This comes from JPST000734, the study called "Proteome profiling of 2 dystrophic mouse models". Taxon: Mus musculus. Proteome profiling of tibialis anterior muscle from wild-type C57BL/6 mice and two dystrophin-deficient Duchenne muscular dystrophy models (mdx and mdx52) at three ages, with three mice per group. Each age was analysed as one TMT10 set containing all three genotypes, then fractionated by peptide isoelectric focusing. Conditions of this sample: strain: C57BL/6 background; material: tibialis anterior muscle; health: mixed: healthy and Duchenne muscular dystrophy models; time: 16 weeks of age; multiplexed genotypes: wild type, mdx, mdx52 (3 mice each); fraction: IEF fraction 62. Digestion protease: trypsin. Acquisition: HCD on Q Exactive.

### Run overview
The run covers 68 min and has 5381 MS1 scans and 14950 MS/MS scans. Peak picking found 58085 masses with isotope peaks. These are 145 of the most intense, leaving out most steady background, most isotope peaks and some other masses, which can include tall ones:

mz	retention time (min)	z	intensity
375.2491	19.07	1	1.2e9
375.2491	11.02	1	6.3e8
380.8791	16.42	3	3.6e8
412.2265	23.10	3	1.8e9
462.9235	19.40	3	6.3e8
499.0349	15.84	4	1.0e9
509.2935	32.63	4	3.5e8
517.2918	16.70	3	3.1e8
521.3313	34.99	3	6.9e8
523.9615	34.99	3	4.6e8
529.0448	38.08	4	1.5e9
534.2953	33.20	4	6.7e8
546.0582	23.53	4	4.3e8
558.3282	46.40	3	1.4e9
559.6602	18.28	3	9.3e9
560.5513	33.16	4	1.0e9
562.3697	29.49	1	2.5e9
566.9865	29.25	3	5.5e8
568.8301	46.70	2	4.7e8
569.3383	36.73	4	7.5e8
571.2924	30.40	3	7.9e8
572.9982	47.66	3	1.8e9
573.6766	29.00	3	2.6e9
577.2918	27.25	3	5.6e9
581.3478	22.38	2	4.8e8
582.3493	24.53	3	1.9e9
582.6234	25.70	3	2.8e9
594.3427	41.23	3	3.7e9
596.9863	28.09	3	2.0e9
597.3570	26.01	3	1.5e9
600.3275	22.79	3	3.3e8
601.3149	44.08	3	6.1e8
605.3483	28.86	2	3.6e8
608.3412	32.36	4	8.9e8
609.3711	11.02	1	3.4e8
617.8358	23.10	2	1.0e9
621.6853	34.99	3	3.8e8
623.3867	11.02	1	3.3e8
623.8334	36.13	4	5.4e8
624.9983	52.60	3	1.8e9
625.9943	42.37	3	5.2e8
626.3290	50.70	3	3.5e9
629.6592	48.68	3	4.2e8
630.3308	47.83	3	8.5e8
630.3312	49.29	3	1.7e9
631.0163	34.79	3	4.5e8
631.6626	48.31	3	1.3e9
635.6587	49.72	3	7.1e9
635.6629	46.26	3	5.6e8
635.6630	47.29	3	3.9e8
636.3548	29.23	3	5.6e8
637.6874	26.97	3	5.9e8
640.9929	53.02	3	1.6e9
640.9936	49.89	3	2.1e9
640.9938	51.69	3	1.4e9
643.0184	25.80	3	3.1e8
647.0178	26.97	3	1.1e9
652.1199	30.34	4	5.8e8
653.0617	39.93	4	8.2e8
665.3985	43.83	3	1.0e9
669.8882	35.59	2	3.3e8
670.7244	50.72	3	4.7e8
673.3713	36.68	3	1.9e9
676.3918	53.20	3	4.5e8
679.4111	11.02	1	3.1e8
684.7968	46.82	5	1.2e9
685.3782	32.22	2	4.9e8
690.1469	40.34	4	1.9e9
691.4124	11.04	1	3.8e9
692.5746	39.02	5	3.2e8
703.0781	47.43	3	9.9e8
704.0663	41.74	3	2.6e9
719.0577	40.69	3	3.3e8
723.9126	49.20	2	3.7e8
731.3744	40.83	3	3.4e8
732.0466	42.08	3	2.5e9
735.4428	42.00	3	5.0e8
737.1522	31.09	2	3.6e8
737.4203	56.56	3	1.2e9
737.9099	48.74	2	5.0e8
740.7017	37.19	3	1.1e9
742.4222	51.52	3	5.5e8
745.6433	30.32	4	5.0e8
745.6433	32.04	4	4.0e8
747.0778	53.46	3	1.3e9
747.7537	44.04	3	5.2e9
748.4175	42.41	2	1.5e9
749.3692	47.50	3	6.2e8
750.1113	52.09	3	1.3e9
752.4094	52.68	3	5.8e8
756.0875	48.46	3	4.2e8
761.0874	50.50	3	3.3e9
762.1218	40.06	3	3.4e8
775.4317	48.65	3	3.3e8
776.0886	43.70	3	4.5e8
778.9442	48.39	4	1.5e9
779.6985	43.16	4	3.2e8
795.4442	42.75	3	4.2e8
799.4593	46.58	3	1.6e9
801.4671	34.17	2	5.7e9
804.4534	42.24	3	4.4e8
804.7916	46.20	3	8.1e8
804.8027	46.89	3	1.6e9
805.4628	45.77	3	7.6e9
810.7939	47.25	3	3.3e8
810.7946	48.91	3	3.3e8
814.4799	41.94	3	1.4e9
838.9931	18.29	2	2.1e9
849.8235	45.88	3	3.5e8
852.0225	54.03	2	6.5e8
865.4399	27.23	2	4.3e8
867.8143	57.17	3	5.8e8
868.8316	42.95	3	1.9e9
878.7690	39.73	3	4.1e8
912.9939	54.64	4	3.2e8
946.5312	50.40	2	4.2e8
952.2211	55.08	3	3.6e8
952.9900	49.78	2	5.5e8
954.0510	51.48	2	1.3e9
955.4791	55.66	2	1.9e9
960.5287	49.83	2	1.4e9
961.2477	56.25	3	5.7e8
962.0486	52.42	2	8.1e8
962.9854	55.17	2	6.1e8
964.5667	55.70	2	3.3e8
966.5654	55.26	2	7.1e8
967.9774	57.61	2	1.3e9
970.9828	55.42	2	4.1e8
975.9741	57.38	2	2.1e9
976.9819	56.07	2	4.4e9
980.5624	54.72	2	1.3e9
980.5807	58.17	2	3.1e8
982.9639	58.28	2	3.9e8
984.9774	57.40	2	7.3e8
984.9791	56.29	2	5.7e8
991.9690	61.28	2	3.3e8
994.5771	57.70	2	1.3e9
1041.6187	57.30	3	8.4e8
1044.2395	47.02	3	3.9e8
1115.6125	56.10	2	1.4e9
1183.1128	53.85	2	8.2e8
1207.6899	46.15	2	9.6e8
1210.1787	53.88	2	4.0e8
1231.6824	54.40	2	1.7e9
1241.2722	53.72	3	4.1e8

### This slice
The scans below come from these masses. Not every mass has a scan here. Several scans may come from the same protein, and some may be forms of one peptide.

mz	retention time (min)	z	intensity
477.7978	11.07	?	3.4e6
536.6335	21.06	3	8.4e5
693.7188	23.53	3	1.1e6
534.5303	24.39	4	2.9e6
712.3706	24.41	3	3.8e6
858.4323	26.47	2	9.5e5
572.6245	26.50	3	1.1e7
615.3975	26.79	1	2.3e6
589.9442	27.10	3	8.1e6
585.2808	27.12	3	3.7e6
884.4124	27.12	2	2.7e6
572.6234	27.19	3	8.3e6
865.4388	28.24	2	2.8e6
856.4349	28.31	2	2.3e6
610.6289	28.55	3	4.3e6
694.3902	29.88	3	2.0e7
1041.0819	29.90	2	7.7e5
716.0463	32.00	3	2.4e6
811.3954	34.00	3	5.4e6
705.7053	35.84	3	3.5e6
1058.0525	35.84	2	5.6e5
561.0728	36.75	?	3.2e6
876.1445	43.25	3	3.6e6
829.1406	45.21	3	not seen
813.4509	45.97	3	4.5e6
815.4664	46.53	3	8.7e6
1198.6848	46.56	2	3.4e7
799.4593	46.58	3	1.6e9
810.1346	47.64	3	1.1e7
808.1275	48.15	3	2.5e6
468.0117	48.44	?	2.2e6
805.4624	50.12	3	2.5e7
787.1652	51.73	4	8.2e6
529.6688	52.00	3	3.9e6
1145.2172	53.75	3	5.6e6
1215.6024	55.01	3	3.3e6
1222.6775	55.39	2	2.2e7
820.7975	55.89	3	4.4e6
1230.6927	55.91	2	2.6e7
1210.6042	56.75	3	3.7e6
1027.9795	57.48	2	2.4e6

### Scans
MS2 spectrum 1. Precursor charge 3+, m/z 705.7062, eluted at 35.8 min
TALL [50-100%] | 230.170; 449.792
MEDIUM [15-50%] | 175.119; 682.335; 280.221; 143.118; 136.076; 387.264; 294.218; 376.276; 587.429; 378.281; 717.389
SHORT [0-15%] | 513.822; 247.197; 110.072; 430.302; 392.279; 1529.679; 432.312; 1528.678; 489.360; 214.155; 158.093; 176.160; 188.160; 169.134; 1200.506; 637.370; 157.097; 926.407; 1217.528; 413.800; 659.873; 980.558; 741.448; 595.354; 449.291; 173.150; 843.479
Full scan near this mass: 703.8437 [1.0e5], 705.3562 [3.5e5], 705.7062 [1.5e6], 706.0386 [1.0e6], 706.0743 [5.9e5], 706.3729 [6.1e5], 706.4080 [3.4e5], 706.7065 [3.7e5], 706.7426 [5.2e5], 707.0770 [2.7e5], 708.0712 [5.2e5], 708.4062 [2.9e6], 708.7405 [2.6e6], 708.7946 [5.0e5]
Explained peaks:
175.119: y1
682.335: y5
926.407: y7
1217.528: y9
1528.678: y12
587.429: b1
294.218: b1(2+)
392.279: b3(2+)
449.792: b4(2+)
513.822: b5(2+)
595.354: b6(2+)
659.873: b7(2+)
717.389: b8(2+)
158.093: y1-NH3
1200.506: y9-NH3
136.076: immonium Y
230.170: intact tag
1529.679: y12+i
Candidate peptides:
1. (tmt)-K(tmt)PVDQYEDC(cam)YLAR: almost certain

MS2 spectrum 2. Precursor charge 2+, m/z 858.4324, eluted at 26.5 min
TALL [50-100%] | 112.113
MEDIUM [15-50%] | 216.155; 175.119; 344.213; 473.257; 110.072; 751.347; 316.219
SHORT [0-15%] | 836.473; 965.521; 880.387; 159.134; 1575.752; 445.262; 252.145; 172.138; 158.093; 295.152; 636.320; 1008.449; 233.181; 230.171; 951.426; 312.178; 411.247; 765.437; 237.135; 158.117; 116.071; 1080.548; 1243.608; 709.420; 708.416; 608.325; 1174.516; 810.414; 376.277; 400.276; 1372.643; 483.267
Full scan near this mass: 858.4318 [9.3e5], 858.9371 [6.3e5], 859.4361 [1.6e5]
Explained peaks:
175.119: y1
312.178: y2
411.247: y3
708.416: y6
765.437: y7
951.426: b6
1008.449: b7
158.093: y1-NH3
295.152: y2-NH3
1174.516: b9-H2O
110.072: immonium H
230.171: intact tag
Candidate peptides:
1. (tmt)-QEYDEGGPSIVHR: highly likely

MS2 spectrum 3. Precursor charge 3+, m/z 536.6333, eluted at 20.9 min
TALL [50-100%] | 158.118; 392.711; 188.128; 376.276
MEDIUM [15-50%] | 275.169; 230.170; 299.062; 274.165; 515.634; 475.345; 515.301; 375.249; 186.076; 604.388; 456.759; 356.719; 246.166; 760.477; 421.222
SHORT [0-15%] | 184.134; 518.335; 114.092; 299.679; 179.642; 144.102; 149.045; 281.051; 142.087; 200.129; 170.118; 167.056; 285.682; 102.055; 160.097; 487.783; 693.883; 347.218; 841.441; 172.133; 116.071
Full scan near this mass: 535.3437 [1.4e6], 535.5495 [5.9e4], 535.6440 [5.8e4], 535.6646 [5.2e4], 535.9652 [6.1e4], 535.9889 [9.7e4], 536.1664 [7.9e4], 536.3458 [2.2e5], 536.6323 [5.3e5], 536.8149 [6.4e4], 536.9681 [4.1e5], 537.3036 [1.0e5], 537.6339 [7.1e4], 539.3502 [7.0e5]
Explained peaks:
376.276: y1
475.345: y2
604.388: y3
760.477: y5
515.301: b2-H2O
841.441: b6-CH4SO
102.055: immonium E
230.170: intact tag
Candidate peptides:
1. (tmt)-RM(ox)EADGVEVK(tmt): highly likely

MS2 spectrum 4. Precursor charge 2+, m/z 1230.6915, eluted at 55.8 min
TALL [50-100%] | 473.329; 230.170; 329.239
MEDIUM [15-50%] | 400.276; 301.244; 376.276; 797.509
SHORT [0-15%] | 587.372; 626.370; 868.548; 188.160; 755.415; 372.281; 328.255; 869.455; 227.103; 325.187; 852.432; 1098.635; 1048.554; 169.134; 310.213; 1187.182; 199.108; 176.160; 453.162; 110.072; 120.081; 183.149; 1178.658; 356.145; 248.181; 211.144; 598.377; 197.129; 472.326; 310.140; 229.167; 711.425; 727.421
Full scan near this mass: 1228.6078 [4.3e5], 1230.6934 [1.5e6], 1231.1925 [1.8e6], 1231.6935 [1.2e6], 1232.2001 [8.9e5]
Explained peaks:
376.276: y1
473.329: y2
587.372: y3
797.509: y5
868.548: y6
1098.635: y8
329.239: b1
400.276: b2
626.370: b4
755.415: b5
727.421: y11-H2O(2+)
301.244: a1
372.281: a2
598.377: a4
183.149: internal PL-CO
199.108: internal PE-CO
211.144: internal PL
227.103: internal PE
325.187: internal PLN
356.145: internal PEE
110.072: immonium H
230.170: intact tag
Candidate peptides:
1. (tmt)-VAPEEHPM(ox)LLTEAPLNPK(tmt): highly likely

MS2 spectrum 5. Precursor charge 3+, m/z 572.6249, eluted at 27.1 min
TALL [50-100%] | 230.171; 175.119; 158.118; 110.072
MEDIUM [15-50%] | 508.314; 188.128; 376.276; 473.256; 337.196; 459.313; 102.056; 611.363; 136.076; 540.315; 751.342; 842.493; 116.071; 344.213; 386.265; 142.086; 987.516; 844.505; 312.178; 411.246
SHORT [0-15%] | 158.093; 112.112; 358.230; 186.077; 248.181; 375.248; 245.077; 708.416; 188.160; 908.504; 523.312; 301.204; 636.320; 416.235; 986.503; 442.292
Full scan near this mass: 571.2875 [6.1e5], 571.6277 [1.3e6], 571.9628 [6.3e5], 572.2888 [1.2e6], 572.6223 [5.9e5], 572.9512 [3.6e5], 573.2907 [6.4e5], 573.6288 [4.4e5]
The same neutral mass as scan 2, in a different charge state. Recurring here: scan 2's y1, y2, y3 and y6.
Explained peaks:
175.119: y1
312.178: y2
411.246: y3
611.363: y5
708.416: y6
358.230: b1
158.093: y1-NH3
102.056: immonium E
110.072: immonium H
136.076: immonium Y
230.171: intact tag
Candidate peptides:
1. (tmt)-QEYDEGGPSIVHR: almost certain

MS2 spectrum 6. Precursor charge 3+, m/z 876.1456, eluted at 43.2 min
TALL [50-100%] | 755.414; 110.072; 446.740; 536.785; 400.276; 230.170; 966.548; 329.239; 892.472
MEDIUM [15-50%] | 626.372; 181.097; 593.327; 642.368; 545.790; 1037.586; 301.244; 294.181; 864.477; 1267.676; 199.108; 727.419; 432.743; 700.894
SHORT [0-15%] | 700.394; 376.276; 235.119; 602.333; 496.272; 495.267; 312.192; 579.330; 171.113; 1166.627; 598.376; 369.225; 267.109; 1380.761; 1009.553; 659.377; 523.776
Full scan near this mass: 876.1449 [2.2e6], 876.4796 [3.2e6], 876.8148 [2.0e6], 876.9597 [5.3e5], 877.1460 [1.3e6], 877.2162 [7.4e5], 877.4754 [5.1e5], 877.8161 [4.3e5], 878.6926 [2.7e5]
Explained peaks:
329.239: b1
400.276: b2
626.372: b4
755.414: b5
892.472: b6
446.740: b6(2+)
495.267: b7(2+)
545.790: b8(2+)
602.333: b9(2+)
536.785: b8-H2O(2+)
593.327: b9-H2O(2+)
700.394: b11-H2O(2+)
301.244: a1
598.376: a4
727.419: a5
864.477: a6
171.113: internal PT-CO
181.097: internal PT-H2O
199.108: internal PT
235.119: internal HP
267.109: internal EH
294.181: internal PTL-H2O
312.192: internal PTL
110.072: immonium H
230.170: intact tag
700.894: b11-H2O(2+)+i
Candidate peptides:
1. (tmt)-VAPEEHPTLLTEAPLNPK(succ)ANR: less likely

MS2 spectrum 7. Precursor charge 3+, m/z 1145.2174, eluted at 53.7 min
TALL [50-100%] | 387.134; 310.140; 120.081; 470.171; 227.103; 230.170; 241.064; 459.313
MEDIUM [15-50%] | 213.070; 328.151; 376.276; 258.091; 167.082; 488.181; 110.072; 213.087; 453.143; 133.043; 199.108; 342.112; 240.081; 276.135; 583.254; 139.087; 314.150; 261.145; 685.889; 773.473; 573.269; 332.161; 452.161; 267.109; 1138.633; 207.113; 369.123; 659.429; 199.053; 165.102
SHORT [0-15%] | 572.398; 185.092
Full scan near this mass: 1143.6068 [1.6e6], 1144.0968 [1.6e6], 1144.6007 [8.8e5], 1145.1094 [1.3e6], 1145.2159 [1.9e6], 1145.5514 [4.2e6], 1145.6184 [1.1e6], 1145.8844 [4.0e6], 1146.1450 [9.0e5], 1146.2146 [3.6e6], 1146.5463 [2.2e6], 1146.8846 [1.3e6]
Explained peaks:
376.276: y1
258.091: b2
387.134: b3
488.181: b4
459.313: y2-CH4SO
572.398: y3-CH4SO
659.429: y4-CH4SO
773.473: y5-CH4SO
1138.633: y8-CH4SO
240.081: b2-H2O
369.123: b3-H2O
470.171: b4-H2O
583.254: b5-H2O
133.043: a1
310.140: internal PET-H2O
314.150: internal PSF-H2O
328.151: internal PET
332.161: internal PSF
110.072: immonium H
120.081: immonium F
230.170: intact tag
Candidate peptides:
1. C(cam)PETLFQPSFIGMESAGIHETTYNSIM(ox)K(tmt): about even
2. C(cam)PETLFQPSFIGM(ox)ESAGIHETTYNSIMK(tmt): less likely
These differ only in where the modification sits.

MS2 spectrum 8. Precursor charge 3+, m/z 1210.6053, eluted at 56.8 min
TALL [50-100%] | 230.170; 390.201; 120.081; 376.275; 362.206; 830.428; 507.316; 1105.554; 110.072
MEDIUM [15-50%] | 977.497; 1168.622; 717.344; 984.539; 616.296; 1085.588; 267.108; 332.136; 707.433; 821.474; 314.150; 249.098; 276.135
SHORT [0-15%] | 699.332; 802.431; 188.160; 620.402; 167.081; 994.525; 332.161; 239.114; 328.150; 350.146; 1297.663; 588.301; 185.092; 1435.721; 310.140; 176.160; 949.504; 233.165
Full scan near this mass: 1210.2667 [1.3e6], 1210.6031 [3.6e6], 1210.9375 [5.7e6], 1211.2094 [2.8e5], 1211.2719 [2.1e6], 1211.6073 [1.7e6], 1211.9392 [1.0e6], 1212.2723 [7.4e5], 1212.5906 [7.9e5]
Explained peaks: none made
Candidate peptides: unidentified

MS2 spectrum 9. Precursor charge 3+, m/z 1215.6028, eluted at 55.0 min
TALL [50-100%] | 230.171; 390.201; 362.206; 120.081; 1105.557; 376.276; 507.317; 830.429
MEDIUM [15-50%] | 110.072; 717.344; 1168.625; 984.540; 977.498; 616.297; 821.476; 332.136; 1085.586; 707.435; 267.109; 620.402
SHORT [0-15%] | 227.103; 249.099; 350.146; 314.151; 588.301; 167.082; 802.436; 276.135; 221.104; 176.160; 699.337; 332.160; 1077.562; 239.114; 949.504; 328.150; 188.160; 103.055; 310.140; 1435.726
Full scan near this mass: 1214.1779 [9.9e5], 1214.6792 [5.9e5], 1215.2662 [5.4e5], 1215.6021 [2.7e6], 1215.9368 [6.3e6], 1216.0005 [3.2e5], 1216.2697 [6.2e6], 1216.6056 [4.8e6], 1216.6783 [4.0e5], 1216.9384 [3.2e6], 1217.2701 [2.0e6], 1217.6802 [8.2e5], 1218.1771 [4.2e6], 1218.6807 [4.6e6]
Explained peaks:
376.276: y1
507.317: y2
620.402: y3
707.435: y4
821.476: y5
984.540: y6
1085.586: y7
1168.625: y8
390.201: b1
616.297: b3
717.344: b4
830.429: b5
977.498: b6
1105.557: b7
699.337: b4-H2O
362.206: a1
588.301: a3
802.436: a5
949.504: a6
1077.562: a7
227.103: internal PE
239.114: internal HE-CO
249.099: internal HE-H2O
267.109: internal HE
276.135: internal FQ
310.140: internal PET-H2O
314.151: internal PSF-H2O
328.150: internal PET
332.136: internal HET(-h2o)-H2O
332.160: internal PSF
350.146: internal HET(-h2o)
110.072: immonium H
120.081: immonium F
230.171: intact tag
Candidate peptides:
1. (tmt)-C(cam)PETLFQPSFIGM(ox)ESAGIHET(-h2o)TYNSIMK(tmt): more likely than not
2. (tmt)-C(cam)PETLFQP(ox)SFIGMESAGIHET(-h2o)TYNSIMK(tmt): less likely
These differ only in where the modification sits.

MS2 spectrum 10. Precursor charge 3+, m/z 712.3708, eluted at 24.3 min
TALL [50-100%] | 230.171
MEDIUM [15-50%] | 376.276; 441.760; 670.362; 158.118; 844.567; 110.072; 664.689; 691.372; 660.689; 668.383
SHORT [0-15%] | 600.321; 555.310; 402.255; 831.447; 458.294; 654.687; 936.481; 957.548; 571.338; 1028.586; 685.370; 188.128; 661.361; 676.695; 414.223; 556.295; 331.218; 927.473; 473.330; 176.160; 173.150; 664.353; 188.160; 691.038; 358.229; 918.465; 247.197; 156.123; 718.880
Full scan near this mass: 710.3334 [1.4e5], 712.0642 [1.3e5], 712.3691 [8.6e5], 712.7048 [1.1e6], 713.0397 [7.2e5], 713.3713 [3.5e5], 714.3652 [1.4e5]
Explained peaks:
376.276: y1
957.548: y4
1028.586: y5
571.338: y6(2+)
331.218: b1
402.255: b2
441.760: y3-H2O(2+)
600.321: b4-CH4SO
691.038: precursor-CH4SO(3+)
230.171: intact tag
691.372: precursor-CH4SO(3+)+i
Candidate peptides:
1. (tmt)-TAM(ox)DNSEIAGEK(tmt)K(tmt) with a calcium ion in place of two protons (+37.947 Da); the site is not settled: highly likely

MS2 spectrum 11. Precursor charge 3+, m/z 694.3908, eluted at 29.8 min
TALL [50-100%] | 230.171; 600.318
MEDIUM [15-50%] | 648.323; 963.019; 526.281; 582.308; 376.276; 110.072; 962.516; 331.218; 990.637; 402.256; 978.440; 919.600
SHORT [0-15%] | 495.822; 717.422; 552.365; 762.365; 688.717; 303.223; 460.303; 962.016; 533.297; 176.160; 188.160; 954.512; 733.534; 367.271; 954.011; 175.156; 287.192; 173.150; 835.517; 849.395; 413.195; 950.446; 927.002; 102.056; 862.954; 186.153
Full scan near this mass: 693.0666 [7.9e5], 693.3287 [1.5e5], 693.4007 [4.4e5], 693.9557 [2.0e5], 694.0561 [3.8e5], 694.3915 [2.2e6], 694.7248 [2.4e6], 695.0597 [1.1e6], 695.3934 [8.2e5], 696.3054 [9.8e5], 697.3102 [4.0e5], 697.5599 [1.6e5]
Compared with scan 10, the neutral mass is about 53.94 Da lighter. The peaks in common include that scan's b1, b2 and y1.
Explained peaks:
376.276: y1
733.534: y2
367.271: y2(2+)
919.600: y4
460.303: y4(2+)
990.637: y5
495.822: y5(2+)
552.365: y6(2+)
717.422: y9(2+)
331.218: b1
402.256: b2
533.297: b3
648.323: b4
762.365: b5
849.395: b6
978.440: b7
303.223: a1
950.446: a7
688.717: precursor-NH3(3+)
102.056: immonium E
230.171: intact tag
Candidate peptides:
1. (tmt)-TAMDNSEIAGEK(tmt)K(tmt): almost certain

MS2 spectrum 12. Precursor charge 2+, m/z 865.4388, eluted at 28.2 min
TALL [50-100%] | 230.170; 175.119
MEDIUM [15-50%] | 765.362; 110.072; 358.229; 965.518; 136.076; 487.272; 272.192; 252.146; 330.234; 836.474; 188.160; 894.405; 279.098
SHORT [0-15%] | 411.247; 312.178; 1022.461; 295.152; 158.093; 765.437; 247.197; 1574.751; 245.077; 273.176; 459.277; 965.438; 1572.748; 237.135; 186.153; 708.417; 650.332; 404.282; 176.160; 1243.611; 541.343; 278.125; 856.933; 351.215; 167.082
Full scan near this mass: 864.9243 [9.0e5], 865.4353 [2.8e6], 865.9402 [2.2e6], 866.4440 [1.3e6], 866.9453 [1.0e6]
Explained peaks:
175.119: y1
312.178: y2
411.247: y3
708.417: y6
765.437: y7
836.474: y8
965.518: y9
1243.611: y11
358.229: b1
487.272: b2
650.332: b3
765.362: b4
894.405: b5
965.438: b6
1022.461: b7
158.093: y1-NH3
295.152: y2-NH3
330.234: a1
459.277: a2
856.933: precursor-NH3(2+)
237.135: internal VH
245.077: internal DE
279.098: internal YD
110.072: immonium H
136.076: immonium Y
230.170: intact tag
Candidate peptides:
1. (tmt)-QEYDEAGPSIVHR: almost certain

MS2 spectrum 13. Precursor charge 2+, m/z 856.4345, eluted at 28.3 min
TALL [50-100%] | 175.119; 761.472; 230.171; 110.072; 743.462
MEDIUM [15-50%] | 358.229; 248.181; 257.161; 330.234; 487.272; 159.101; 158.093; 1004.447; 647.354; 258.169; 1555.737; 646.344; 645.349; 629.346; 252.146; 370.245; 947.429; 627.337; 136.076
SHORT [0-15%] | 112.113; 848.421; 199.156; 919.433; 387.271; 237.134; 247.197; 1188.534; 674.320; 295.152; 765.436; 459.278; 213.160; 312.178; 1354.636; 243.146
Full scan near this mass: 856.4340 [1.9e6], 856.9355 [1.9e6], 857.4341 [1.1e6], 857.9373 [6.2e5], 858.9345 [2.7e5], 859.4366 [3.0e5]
Relative to scan 12, the neutral mass is about 18.01 Da lighter. The peaks in common include that scan's b1, b2, y1, y2 and y7. Shifted by that mass: that scan's b6 to 947.429, b7 to 1004.447.
Explained peaks:
175.119: y1
312.178: y2
765.436: y7
1354.636: y12
358.229: b1
487.272: b2
947.429: b6
1004.447: b7
1188.534: b9
158.093: y1-NH3
295.152: y2-NH3
330.234: a1
459.278: a2
919.433: a6
110.072: immonium H
136.076: immonium Y
230.171: intact tag
Candidate peptides:
1. (tmt)-QEYD(-h2o)EAGPSIVHR: more likely than not

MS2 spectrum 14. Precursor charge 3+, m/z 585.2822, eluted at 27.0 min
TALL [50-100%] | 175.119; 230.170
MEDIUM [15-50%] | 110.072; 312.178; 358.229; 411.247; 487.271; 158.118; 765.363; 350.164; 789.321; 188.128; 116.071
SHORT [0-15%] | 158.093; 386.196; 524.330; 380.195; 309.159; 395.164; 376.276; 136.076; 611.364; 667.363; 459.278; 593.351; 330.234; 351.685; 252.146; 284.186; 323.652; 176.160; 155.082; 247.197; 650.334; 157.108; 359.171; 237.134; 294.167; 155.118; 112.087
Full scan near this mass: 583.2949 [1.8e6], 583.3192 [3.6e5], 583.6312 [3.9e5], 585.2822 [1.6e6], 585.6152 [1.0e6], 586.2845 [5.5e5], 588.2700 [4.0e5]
Explained peaks: none made
Candidate peptides: unidentified

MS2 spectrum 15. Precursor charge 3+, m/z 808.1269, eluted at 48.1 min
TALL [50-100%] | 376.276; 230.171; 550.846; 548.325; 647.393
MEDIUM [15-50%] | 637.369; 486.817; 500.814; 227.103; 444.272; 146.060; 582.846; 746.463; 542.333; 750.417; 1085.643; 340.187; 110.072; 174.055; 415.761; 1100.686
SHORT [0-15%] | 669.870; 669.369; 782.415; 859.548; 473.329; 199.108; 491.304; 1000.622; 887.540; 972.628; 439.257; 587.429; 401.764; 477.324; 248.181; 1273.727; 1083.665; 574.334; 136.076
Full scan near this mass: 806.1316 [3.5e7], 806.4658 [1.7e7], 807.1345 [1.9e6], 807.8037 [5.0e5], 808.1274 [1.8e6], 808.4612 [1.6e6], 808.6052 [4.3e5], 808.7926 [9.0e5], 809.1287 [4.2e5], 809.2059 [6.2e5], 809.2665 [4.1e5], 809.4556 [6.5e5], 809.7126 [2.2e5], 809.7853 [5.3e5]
Explained peaks:
376.276: y1
491.304: y2
548.325: y3
647.393: y4
746.463: y5
859.548: y6
1085.643: y8
587.429: b1
415.761: b3(2+)
887.540: b4
444.272: b4(2+)
1000.622: b5
500.814: b5(2+)
574.334: b6(2+)
669.369: b7(2+)
782.415: b9(2+)
1083.665: b6-CH4SO
1273.727: b7-CH4SO
972.628: a5
199.108: internal PE-CO
227.103: internal PE
340.187: internal PEL
439.257: internal PELV
230.171: intact tag
669.870: b7(2+)+i
Candidate peptides:
1. (tmt)-K(tmt)NEGLM(ox)W(kyn)PELVVGDK(tmt): highly likely

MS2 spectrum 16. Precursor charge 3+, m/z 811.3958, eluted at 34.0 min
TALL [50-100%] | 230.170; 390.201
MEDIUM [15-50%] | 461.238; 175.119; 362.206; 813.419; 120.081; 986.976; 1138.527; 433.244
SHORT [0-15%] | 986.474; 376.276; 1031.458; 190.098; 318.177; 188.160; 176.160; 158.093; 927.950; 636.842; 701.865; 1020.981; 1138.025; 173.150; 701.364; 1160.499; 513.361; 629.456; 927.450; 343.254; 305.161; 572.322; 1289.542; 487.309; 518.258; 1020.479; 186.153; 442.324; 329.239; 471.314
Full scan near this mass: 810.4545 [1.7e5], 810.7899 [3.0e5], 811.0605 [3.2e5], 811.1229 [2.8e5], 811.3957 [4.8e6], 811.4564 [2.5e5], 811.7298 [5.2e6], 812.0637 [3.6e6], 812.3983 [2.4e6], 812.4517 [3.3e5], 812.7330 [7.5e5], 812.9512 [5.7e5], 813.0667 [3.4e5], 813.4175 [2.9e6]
Explained peaks:
175.119: y1
1031.458: y9
1160.499: y10
1289.542: y11
986.474: y15(2+)
390.201: b1
461.238: b2
572.322: b6(2+)
636.842: b7(2+)
701.364: b8(2+)
1020.479: b14(2+)
158.093: y1-NH3
305.161: y2-NH3
362.206: a1
433.244: a2
487.309: internal K(tmt)E
120.081: immonium F
230.170: intact tag
701.865: b8(2+)+i
986.976: y15(2+)+i
1020.981: b14(2+)+i
Candidate peptides:
1. (tmt)-C(cam)APNNK(tmt)EEYN(-nh3)GYTGAFR: less likely

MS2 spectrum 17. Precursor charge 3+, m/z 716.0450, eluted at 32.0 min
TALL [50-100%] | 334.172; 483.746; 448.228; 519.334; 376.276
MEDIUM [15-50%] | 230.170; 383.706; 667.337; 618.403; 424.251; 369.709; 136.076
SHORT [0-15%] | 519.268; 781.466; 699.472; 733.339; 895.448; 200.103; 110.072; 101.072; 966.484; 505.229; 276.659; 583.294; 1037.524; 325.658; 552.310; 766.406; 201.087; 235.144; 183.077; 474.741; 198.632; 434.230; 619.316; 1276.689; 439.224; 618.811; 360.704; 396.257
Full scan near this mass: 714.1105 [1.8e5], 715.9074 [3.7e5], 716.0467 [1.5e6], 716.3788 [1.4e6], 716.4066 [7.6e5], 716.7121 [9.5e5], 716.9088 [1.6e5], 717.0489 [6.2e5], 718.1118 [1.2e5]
Explained peaks:
376.276: y1
519.334: y2
618.403: y3
781.466: y4
424.251: b2
552.310: b3
276.659: b3(2+)
667.337: b4
334.172: b4(2+)
766.406: b5
383.706: b5(2+)
895.448: b6
448.228: b6(2+)
966.484: b7
483.746: b7(2+)
1037.524: b8
519.268: b8(2+)
583.294: b9(2+)
618.811: b10(2+)
325.658: b4-NH3(2+)
439.224: b6-H2O(2+)
474.741: b7-H2O(2+)
396.257: a2
183.077: internal EA-H2O
200.103: internal AQ
201.087: internal EA
101.072: immonium Q
110.072: immonium H
136.076: immonium Y
230.170: intact tag
619.316: b10(2+)+i
Candidate peptides:
1. (tmt)-GHQDVEAAQAEYVE(me)K(tmt): highly likely

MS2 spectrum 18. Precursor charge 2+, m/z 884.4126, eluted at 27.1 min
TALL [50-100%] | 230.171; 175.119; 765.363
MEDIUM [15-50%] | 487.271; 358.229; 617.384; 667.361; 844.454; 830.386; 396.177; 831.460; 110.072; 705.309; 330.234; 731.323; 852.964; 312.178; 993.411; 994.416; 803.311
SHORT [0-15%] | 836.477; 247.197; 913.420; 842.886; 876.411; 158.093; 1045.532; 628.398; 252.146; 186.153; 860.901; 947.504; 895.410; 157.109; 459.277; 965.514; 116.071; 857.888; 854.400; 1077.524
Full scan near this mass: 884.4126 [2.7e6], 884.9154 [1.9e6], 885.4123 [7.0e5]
Against scan 12, this peptide measures about 37.95 Da heavier. Shared peaks include that scan's b1, b2, y1, y2, y8 and y9. Shifted by that mass: that scan's b4 to 803.311.
Explained peaks:
175.119: y1
312.178: y2
836.477: y8
965.514: y9
358.229: b1
487.271: b2
803.311: b4
157.109: y1-H2O
158.093: y1-NH3
947.504: y9-H2O
330.234: a1
459.277: a2
110.072: immonium H
230.171: intact tag
Candidate peptides:
1. (tmt)-QEYDEAGPSIVHR and a calcium ion in place of two protons (+37.947 Da), position not fixed by the fragments: highly likely

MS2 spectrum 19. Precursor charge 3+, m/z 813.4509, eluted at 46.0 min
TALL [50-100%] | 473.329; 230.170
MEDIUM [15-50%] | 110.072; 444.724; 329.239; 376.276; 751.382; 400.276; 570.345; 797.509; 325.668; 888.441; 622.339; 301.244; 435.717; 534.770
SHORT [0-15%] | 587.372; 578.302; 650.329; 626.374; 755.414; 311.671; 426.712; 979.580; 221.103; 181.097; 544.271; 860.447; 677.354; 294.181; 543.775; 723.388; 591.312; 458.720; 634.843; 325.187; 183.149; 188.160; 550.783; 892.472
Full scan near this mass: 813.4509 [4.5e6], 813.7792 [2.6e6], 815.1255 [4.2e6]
Explained peaks:
376.276: y1
473.329: y2
587.372: y3
797.509: y5
329.239: b1
400.276: b2
650.329: b4
458.720: b6(2+)
570.345: y3-NH3
979.580: y7-H2O
301.244: a1
622.339: a4
325.187: internal PLN
110.072: immonium H
230.170: intact tag
Candidate peptides:
1. (tmt)-VAPEEHPTLLTEAPLNPK(tmt) plus an aluminium ion in place of three protons (+23.958 Da), site not determined: about even

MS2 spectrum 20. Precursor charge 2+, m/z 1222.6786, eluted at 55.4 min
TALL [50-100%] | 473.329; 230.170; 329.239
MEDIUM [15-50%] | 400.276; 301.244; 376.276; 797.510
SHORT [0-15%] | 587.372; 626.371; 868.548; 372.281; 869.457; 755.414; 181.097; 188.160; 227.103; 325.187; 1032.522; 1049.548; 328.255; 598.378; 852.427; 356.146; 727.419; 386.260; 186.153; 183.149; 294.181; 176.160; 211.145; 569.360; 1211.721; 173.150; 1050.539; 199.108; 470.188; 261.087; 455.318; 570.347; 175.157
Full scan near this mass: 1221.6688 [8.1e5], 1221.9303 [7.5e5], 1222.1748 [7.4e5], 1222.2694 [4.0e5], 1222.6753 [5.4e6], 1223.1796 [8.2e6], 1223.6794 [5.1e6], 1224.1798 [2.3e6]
Compared with scan 4, this peptide measures about 16.03 Da lighter. Recurring here: scan 4's b2, b4, b5, y1, y2, y3, y5 and y6.
Explained peaks:
376.276: y1
473.329: y2
587.372: y3
797.510: y5
868.548: y6
1211.721: y9
329.239: b1
400.276: b2
626.371: b4
755.414: b5
455.318: y2-H2O
569.360: y3-H2O
570.347: y3-NH3
301.244: a1
372.281: a2
598.378: a4
727.419: a5
183.149: internal PL-CO
199.108: internal PE-CO
211.145: internal PL
227.103: internal PE
325.187: internal PLN
356.146: internal PEE
230.170: intact tag
Candidate peptides:
1. (tmt)-VAPEEHPMLLTEAPLNPK(tmt): highly likely

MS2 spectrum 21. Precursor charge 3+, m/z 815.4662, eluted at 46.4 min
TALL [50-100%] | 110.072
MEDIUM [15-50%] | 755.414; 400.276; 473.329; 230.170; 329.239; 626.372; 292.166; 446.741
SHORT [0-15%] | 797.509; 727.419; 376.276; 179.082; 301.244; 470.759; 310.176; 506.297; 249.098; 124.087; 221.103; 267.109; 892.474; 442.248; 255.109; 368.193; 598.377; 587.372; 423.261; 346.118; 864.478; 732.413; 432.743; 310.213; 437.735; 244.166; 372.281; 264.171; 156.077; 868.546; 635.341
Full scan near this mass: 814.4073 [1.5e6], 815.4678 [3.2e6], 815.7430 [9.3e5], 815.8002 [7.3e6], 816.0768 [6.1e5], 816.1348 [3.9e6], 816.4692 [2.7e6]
The same neutral mass as scan 20, at another charge, but 9 min earlier. Recurring here: that scan's b2, b4, b5, y1, y2, y3, y5 and y6.
Explained peaks:
376.276: y1
473.329: y2
587.372: y3
797.509: y5
868.546: y6
329.239: b1
400.276: b2
626.372: b4
755.414: b5
892.474: b6
446.741: b6(2+)
437.735: b6-H2O(2+)
301.244: a1
372.281: a2
598.377: a4
727.419: a5
864.478: a6
249.098: internal EH-H2O
267.109: internal EH
110.072: immonium H
230.170: intact tag
Candidate peptides:
1. (tmt)-VAPEEHPMLLTEAPLNPK(tmt): highly likely

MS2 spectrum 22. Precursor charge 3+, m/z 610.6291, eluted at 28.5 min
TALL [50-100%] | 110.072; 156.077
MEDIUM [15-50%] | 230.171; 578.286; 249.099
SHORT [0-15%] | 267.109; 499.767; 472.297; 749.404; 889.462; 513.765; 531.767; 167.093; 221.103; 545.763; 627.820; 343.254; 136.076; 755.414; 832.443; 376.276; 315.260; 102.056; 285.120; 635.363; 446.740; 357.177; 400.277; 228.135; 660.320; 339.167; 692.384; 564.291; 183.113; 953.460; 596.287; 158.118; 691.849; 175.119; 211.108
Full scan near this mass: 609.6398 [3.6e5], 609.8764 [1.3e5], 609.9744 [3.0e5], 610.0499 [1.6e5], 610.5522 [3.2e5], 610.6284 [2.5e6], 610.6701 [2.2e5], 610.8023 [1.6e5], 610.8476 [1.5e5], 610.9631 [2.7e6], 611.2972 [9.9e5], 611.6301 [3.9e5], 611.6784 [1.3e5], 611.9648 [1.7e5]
Explained peaks:
156.077: y1
285.120: y2
343.254: b1
472.297: b2
635.363: b3
692.384: b4
749.404: b5
953.460: b7
545.763: b8(2+)
267.109: y2-H2O
832.443: b6-CH4SO
889.462: b7-CH4SO
315.260: a1
228.135: internal VQ
339.167: internal EVQ-H2O
357.177: internal EVQ
102.056: immonium E
110.072: immonium H
136.076: immonium Y
230.171: intact tag
Candidate peptides:
1. (tmt)-LEYGGM(ox)GHEVQVEH: almost certain

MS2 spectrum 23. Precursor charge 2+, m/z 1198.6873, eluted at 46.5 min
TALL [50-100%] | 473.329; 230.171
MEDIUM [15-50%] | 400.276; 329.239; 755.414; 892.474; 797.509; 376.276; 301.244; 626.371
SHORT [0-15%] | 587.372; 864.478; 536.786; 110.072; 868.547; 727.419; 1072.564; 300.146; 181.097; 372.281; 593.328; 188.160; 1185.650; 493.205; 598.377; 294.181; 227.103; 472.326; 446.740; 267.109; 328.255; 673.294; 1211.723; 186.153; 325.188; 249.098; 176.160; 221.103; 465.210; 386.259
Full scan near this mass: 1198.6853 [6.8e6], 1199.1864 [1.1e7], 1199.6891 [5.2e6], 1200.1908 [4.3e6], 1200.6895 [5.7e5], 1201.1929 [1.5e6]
Explained peaks:
376.276: y1
473.329: y2
587.372: y3
797.509: y5
868.547: y6
1211.723: y9
329.239: b1
400.276: b2
626.371: b4
755.414: b5
892.474: b6
1072.564: b8
1185.650: b9
593.328: b9(2+)
301.244: a1
372.281: a2
598.377: a4
727.419: a5
864.478: a6
181.097: internal PT(-h2o)
227.103: internal PE
249.098: internal EH-H2O
267.109: internal EH
294.181: internal PT(-h2o)L
325.188: internal PLN
493.205: internal PEEH
673.294: internal PEEHPT(-h2o)
110.072: immonium H
230.171: intact tag
Candidate peptides:
1. (tmt)-VAPEEHPT(-h2o)LLTEAPLNPK(tmt): highly likely

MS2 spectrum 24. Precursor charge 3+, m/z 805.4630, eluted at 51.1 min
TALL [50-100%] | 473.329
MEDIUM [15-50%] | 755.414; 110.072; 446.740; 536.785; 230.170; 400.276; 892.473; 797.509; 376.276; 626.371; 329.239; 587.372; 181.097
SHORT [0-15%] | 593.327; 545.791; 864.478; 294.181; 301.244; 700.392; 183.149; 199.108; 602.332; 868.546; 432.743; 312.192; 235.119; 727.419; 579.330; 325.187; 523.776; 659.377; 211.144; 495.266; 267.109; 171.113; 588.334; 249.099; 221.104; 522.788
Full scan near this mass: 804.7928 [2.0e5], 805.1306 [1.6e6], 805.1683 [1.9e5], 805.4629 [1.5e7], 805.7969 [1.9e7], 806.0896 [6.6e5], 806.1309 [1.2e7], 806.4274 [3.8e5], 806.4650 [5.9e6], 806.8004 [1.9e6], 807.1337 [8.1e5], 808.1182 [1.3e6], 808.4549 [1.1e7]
Relative to scan 23, the neutral mass is about 18.01 Da heavier. Shared peaks include that scan's b4, b5, b6, y1, y2, y3, y5 and y6. Shifted by that mass, divided by the ion's charge: that scan's b9(2+) to 602.332.
Explained peaks:
376.276: y1
473.329: y2
587.372: y3
797.509: y5
868.546: y6
329.239: b1
400.276: b2
626.371: b4
755.414: b5
892.473: b6
446.740: b6(2+)
495.266: b7(2+)
545.791: b8(2+)
602.332: b9(2+)
536.785: b8-H2O(2+)
593.327: b9-H2O(2+)
700.392: b11-H2O(2+)
301.244: a1
727.419: a5
864.478: a6
171.113: internal PT-CO
181.097: internal PT-H2O
183.149: internal PL-CO
199.108: internal PT
211.144: internal PL
235.119: internal HP
249.099: internal EH-H2O
267.109: internal EH
294.181: internal PTL-H2O
312.192: internal PTL
325.187: internal PLN
110.072: immonium H
230.170: intact tag
Candidate peptides:
1. (tmt)-VAPEEHPTLLTEAPLNPK(tmt): almost certain

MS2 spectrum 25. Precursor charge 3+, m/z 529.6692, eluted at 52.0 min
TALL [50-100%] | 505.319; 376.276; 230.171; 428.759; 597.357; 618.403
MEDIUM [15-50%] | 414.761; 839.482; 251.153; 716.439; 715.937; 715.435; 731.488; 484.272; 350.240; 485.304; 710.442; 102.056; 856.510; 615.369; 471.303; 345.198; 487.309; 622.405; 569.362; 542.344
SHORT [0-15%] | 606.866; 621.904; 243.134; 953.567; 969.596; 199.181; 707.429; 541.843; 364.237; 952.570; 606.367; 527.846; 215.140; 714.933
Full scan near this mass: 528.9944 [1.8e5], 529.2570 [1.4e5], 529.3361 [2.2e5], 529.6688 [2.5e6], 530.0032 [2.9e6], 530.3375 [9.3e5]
Explained peaks:
376.276: y1
505.319: y2
618.403: y3
731.488: y4
487.309: y6(2+)
621.904: y8(2+)
345.198: b1
251.153: b2(2+)
364.237: b4(2+)
856.510: b5
428.759: b5(2+)
969.596: b6
485.304: b6(2+)
541.843: b7(2+)
606.367: b8(2+)
484.272: b2-NH3
597.357: b3-NH3
710.442: b4-NH3
839.482: b5-NH3
952.570: b6-NH3
215.140: internal LE-CO
243.134: internal LE
102.056: immonium E
230.171: intact tag
542.344: b7(2+)+i
606.866: b8(2+)+i
622.405: y8(2+)+i
953.567: b6-NH3+i
Candidate peptides:
1. (tmt)-DRLLELLEK(tmt): almost certain

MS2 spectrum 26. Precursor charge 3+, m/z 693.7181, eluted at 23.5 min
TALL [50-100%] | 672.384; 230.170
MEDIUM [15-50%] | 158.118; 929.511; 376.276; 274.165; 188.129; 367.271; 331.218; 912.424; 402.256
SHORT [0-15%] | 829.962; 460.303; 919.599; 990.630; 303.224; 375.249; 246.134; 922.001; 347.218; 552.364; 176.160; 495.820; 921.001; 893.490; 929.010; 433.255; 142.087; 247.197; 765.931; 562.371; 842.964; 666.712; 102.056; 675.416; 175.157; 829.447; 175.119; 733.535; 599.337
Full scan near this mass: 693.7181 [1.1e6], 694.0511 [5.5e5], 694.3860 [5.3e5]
Against scan 11, this peptide measures about 2.02 Da lighter. Recurring here: scan 11's y1, y2, y2(2+), y4, y4(2+), y5, y5(2+) and y6(2+).
Explained peaks:
376.276: y1
733.535: y2
367.271: y2(2+)
919.599: y4
460.303: y4(2+)
990.630: y5
495.820: y5(2+)
552.364: y6(2+)
765.931: y10(2+)
331.218: b1
402.256: b2
912.424: b7-CH4SO
303.224: a1
672.384: precursor-CH4SO(3+)
102.056: immonium E
230.170: intact tag
Candidate peptides:
1. (tmt)-TAM(ox)D(-h2o)NSEIAGEK(tmt)K(tmt): more likely than not
2. (tmt)-TAM(ox)DNS(-h2o)EIAGEK(tmt)K(tmt): less likely
These differ only in where the modification sits.

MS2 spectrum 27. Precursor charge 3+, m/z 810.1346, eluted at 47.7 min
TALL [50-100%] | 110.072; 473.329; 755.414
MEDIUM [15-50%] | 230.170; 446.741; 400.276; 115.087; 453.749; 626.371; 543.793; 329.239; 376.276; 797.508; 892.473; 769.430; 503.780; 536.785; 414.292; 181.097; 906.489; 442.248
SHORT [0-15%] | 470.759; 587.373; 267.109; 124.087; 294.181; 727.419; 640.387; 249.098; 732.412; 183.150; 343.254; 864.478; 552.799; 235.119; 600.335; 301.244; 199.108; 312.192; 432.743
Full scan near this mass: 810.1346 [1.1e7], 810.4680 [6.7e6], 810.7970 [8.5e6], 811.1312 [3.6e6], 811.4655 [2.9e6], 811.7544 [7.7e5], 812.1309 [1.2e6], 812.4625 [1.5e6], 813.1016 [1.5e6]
Explained peaks:
376.276: y1
473.329: y2
587.373: y3
797.508: y5
329.239: b1
400.276: b2
626.371: b4
769.430: b5
906.489: b6
453.749: b6(2+)
552.799: b8(2+)
543.793: b8-H2O(2+)
600.335: b9-H2O(2+)
301.244: a1
181.097: internal PT-H2O
199.108: internal PT
235.119: internal HP
294.181: internal PTL-H2O
312.192: internal PTL
110.072: immonium H
230.170: intact tag
Candidate peptides:
1. (tmt)-VAPEE(me)HPTLLTEAPLNPK(tmt): about even
2. (tmt)-VAPE(me)EHPTLLTEAPLNPK(tmt): less likely
3. (tmt)-VAPEEHPTLLTE(me)APLNPK(tmt): less likely
These differ only in where the modification sits.

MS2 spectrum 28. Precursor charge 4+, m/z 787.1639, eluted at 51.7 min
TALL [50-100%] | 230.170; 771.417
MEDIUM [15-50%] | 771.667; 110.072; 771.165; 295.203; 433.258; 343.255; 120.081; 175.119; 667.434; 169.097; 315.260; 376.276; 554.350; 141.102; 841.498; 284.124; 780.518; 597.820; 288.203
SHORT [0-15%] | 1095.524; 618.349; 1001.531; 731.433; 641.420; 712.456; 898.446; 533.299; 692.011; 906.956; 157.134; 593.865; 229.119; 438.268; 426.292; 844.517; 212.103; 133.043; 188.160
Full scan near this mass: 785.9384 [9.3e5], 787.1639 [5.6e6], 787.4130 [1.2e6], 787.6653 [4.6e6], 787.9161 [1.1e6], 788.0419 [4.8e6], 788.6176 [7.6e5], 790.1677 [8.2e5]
Explained peaks:
175.119: y1
295.203: y3(2+)
433.258: y5(2+)
533.299: y7(2+)
597.820: y8(2+)
906.956: y13(2+)
692.011: y15(3+)
343.255: b1
618.349: b3
731.433: b4
844.517: b5
898.446: y13-NH3(2+)
426.292: b2-CH4SO
554.350: b3-CH4SO
667.434: b4-CH4SO
780.518: b5-CH4SO
315.260: a1
771.165: precursor-CH4SO(4+)
120.081: immonium F
230.170: intact tag
771.417: precursor-CH4SO(4+)+i
771.667: precursor-CH4SO(4+)+2i
Candidate peptides:
1. (tmt)-LM(ox)QLIVENFPSYRDEAEFEGK(tmt)R: almost certain

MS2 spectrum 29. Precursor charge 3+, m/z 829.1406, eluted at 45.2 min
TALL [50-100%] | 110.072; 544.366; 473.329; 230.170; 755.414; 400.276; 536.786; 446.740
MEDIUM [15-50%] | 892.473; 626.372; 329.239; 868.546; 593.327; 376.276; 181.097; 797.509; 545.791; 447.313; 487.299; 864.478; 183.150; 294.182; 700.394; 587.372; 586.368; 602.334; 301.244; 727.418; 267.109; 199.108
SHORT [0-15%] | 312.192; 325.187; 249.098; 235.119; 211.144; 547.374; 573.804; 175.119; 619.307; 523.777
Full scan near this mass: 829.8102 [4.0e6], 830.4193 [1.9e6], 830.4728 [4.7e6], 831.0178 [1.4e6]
Compared with scan 24, this peptide measures about 71.03 Da heavier. Recurring here: scan 24's b1, b2, b4, b5, b6, b6(2+), b8(2+) and b9(2+). Moved by the same mass: scan 24's y1 to 447.313 (y2 here), y2 to 544.366 (y3 here), y5 to 868.546 (y6 here).
Explained peaks:
447.313: y2
544.366: y3
868.546: y6
329.239: b1
400.276: b2
626.372: b4
755.414: b5
892.473: b6
446.740: b6(2+)
545.791: b8(2+)
602.334: b9(2+)
536.786: b8-H2O(2+)
593.327: b9-H2O(2+)
700.394: b11-H2O(2+)
301.244: a1
727.418: a5
864.478: a6
181.097: internal PT-H2O
183.150: internal PL-CO
199.108: internal PT
211.144: internal PL
235.119: internal HP
249.098: internal EH-H2O
267.109: internal EH
294.182: internal PTL-H2O
312.192: internal PTL
325.187: internal PLN
110.072: immonium H
230.170: intact tag
Candidate peptides:
1. (tmt)-VAPEEHPTLLTEAPLNPK(tmt)A: almost certain

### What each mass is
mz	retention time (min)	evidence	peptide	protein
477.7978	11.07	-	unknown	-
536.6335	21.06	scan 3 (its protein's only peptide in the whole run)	(tmt)-RM(ox)EADGVEVK(tmt)	Ik (rests on one peptide)
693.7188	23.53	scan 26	(tmt)-TAM(ox)D(-h2o)NSEIAGEK(tmt)K(tmt) (site uncertain)	Immt
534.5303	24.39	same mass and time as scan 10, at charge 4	(tmt)-TAM(ox)DNSEIAGEK(tmt)K(tmt), carrying a calcium ion in place of two protons (+37.947 Da) at an undetermined site	Immt
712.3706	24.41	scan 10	(tmt)-TAM(ox)DNSEIAGEK(tmt)K(tmt) with a calcium ion in place of two protons (+37.947 Da) (unlocalised)	Immt
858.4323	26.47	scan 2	(tmt)-QEYDEGGPSIVHR	a variant or close relative of Acta1
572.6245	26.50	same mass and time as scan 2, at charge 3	(tmt)-QEYDEGGPSIVHR	a variant or close relative of Acta1
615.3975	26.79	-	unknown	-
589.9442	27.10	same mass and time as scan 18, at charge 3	(tmt)-QEYDEAGPSIVHR and a calcium ion in place of two protons (+37.947 Da), position not fixed by the fragments	Acta1 (or a close relative)
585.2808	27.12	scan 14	unknown	-
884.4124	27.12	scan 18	(tmt)-QEYDEAGPSIVHR, carrying a calcium ion in place of two protons (+37.947 Da) at an undetermined site	Acta1 (or a close relative)
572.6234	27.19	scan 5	(tmt)-QEYDEGGPSIVHR	a variant or close relative of Acta1
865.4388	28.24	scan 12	(tmt)-QEYDEAGPSIVHR	Acta1 (or a close relative)
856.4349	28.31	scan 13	(tmt)-QEYD(-h2o)EAGPSIVHR (uncertain)	Acta1 (or a close relative), if the peptide is right
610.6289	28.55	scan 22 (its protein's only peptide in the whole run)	(tmt)-LEYGGM(ox)GHEVQVEH	Cmbl (rests on one peptide)
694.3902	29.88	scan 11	(tmt)-TAMDNSEIAGEK(tmt)K(tmt)	Immt
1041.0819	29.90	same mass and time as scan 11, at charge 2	(tmt)-TAMDNSEIAGEK(tmt)K(tmt)	Immt
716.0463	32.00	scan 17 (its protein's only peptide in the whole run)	(tmt)-GHQDVEAAQAEYVE(me)K(tmt)	Pccb (rests on one peptide)
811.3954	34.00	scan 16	(tmt)-C(cam)APNNK(tmt)EEYN(-nh3)GYTGAFR (only a guess)	Tf, if the peptide is right
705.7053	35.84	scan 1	(tmt)-K(tmt)PVDQYEDC(cam)YLAR	Tf
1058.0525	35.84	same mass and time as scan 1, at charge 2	(tmt)-K(tmt)PVDQYEDC(cam)YLAR	Tf
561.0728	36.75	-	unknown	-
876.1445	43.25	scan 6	(tmt)-VAPEEHPTLLTEAPLNPK(succ)ANR (only a guess)	Acta1 (or a close relative), if the peptide is right
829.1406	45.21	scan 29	(tmt)-VAPEEHPTLLTEAPLNPK(tmt)A	Acta1 (or a close relative)
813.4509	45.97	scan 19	(tmt)-VAPEEHPTLLTEAPLNPK(tmt) and an aluminium ion in place of three protons (+23.958 Da), position not fixed by the fragments (only a guess)	Acta1 (or a close relative), if the peptide is right
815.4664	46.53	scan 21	(tmt)-VAPEEHPMLLTEAPLNPK(tmt)	a variant or close relative of Acta1
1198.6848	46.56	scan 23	(tmt)-VAPEEHPT(-h2o)LLTEAPLNPK(tmt)	Acta1 (or a close relative)
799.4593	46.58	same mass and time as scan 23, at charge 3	(tmt)-VAPEEHPT(-h2o)LLTEAPLNPK(tmt)	Acta1 (or a close relative)
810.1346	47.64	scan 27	(tmt)-VAPEE(me)HPTLLTEAPLNPK(tmt) (only a guess)	Acta1 (or a close relative), if the peptide is right
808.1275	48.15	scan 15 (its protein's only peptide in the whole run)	(tmt)-K(tmt)NEGLM(ox)W(kyn)PELVVGDK(tmt)	Nudcd1 (rests on one peptide)
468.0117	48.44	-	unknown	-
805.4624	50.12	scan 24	(tmt)-VAPEEHPTLLTEAPLNPK(tmt)	Acta1 (or a close relative)
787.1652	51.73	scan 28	(tmt)-LM(ox)QLIVENFPSYRDEAEFEGK(tmt)R	QNG1
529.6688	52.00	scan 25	(tmt)-DRLLELLEK(tmt)	QNG1
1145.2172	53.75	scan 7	C(cam)PETLFQPSFIGMESAGIHETTYNSIM(ox)K(tmt) (only a guess)	Acta1 (or a close relative), if the peptide is right
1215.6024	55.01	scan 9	(tmt)-C(cam)PETLFQPSFIGM(ox)ESAGIHET(-h2o)TYNSIMK(tmt) (uncertain)	Acta1 (or a close relative), if the peptide is right
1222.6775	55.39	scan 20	(tmt)-VAPEEHPMLLTEAPLNPK(tmt)	a variant or close relative of Acta1
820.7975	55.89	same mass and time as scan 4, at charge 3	(tmt)-VAPEEHPM(ox)LLTEAPLNPK(tmt)	a variant or close relative of Acta1
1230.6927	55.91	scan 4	(tmt)-VAPEEHPM(ox)LLTEAPLNPK(tmt)	a variant or close relative of Acta1
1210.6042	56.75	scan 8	unknown	-
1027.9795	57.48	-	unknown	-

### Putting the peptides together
- Scans 2, 4, 5, 12, 18, 20, 21, 23, 24 and 29: 5 peptides of Actin, alpha skeletal muscle (Acta1, P68134) or of its close relatives. Scans 6, 7, 9, 13, 19 and 27 may belong here too.
- Scans 25 and 28: 2 peptides of Queuosine 5'-phosphate N-glycosylase/hydrolase (QNG1, G3X8U3). These scans cover residues 179-200 and 289-297 of its 338 residues.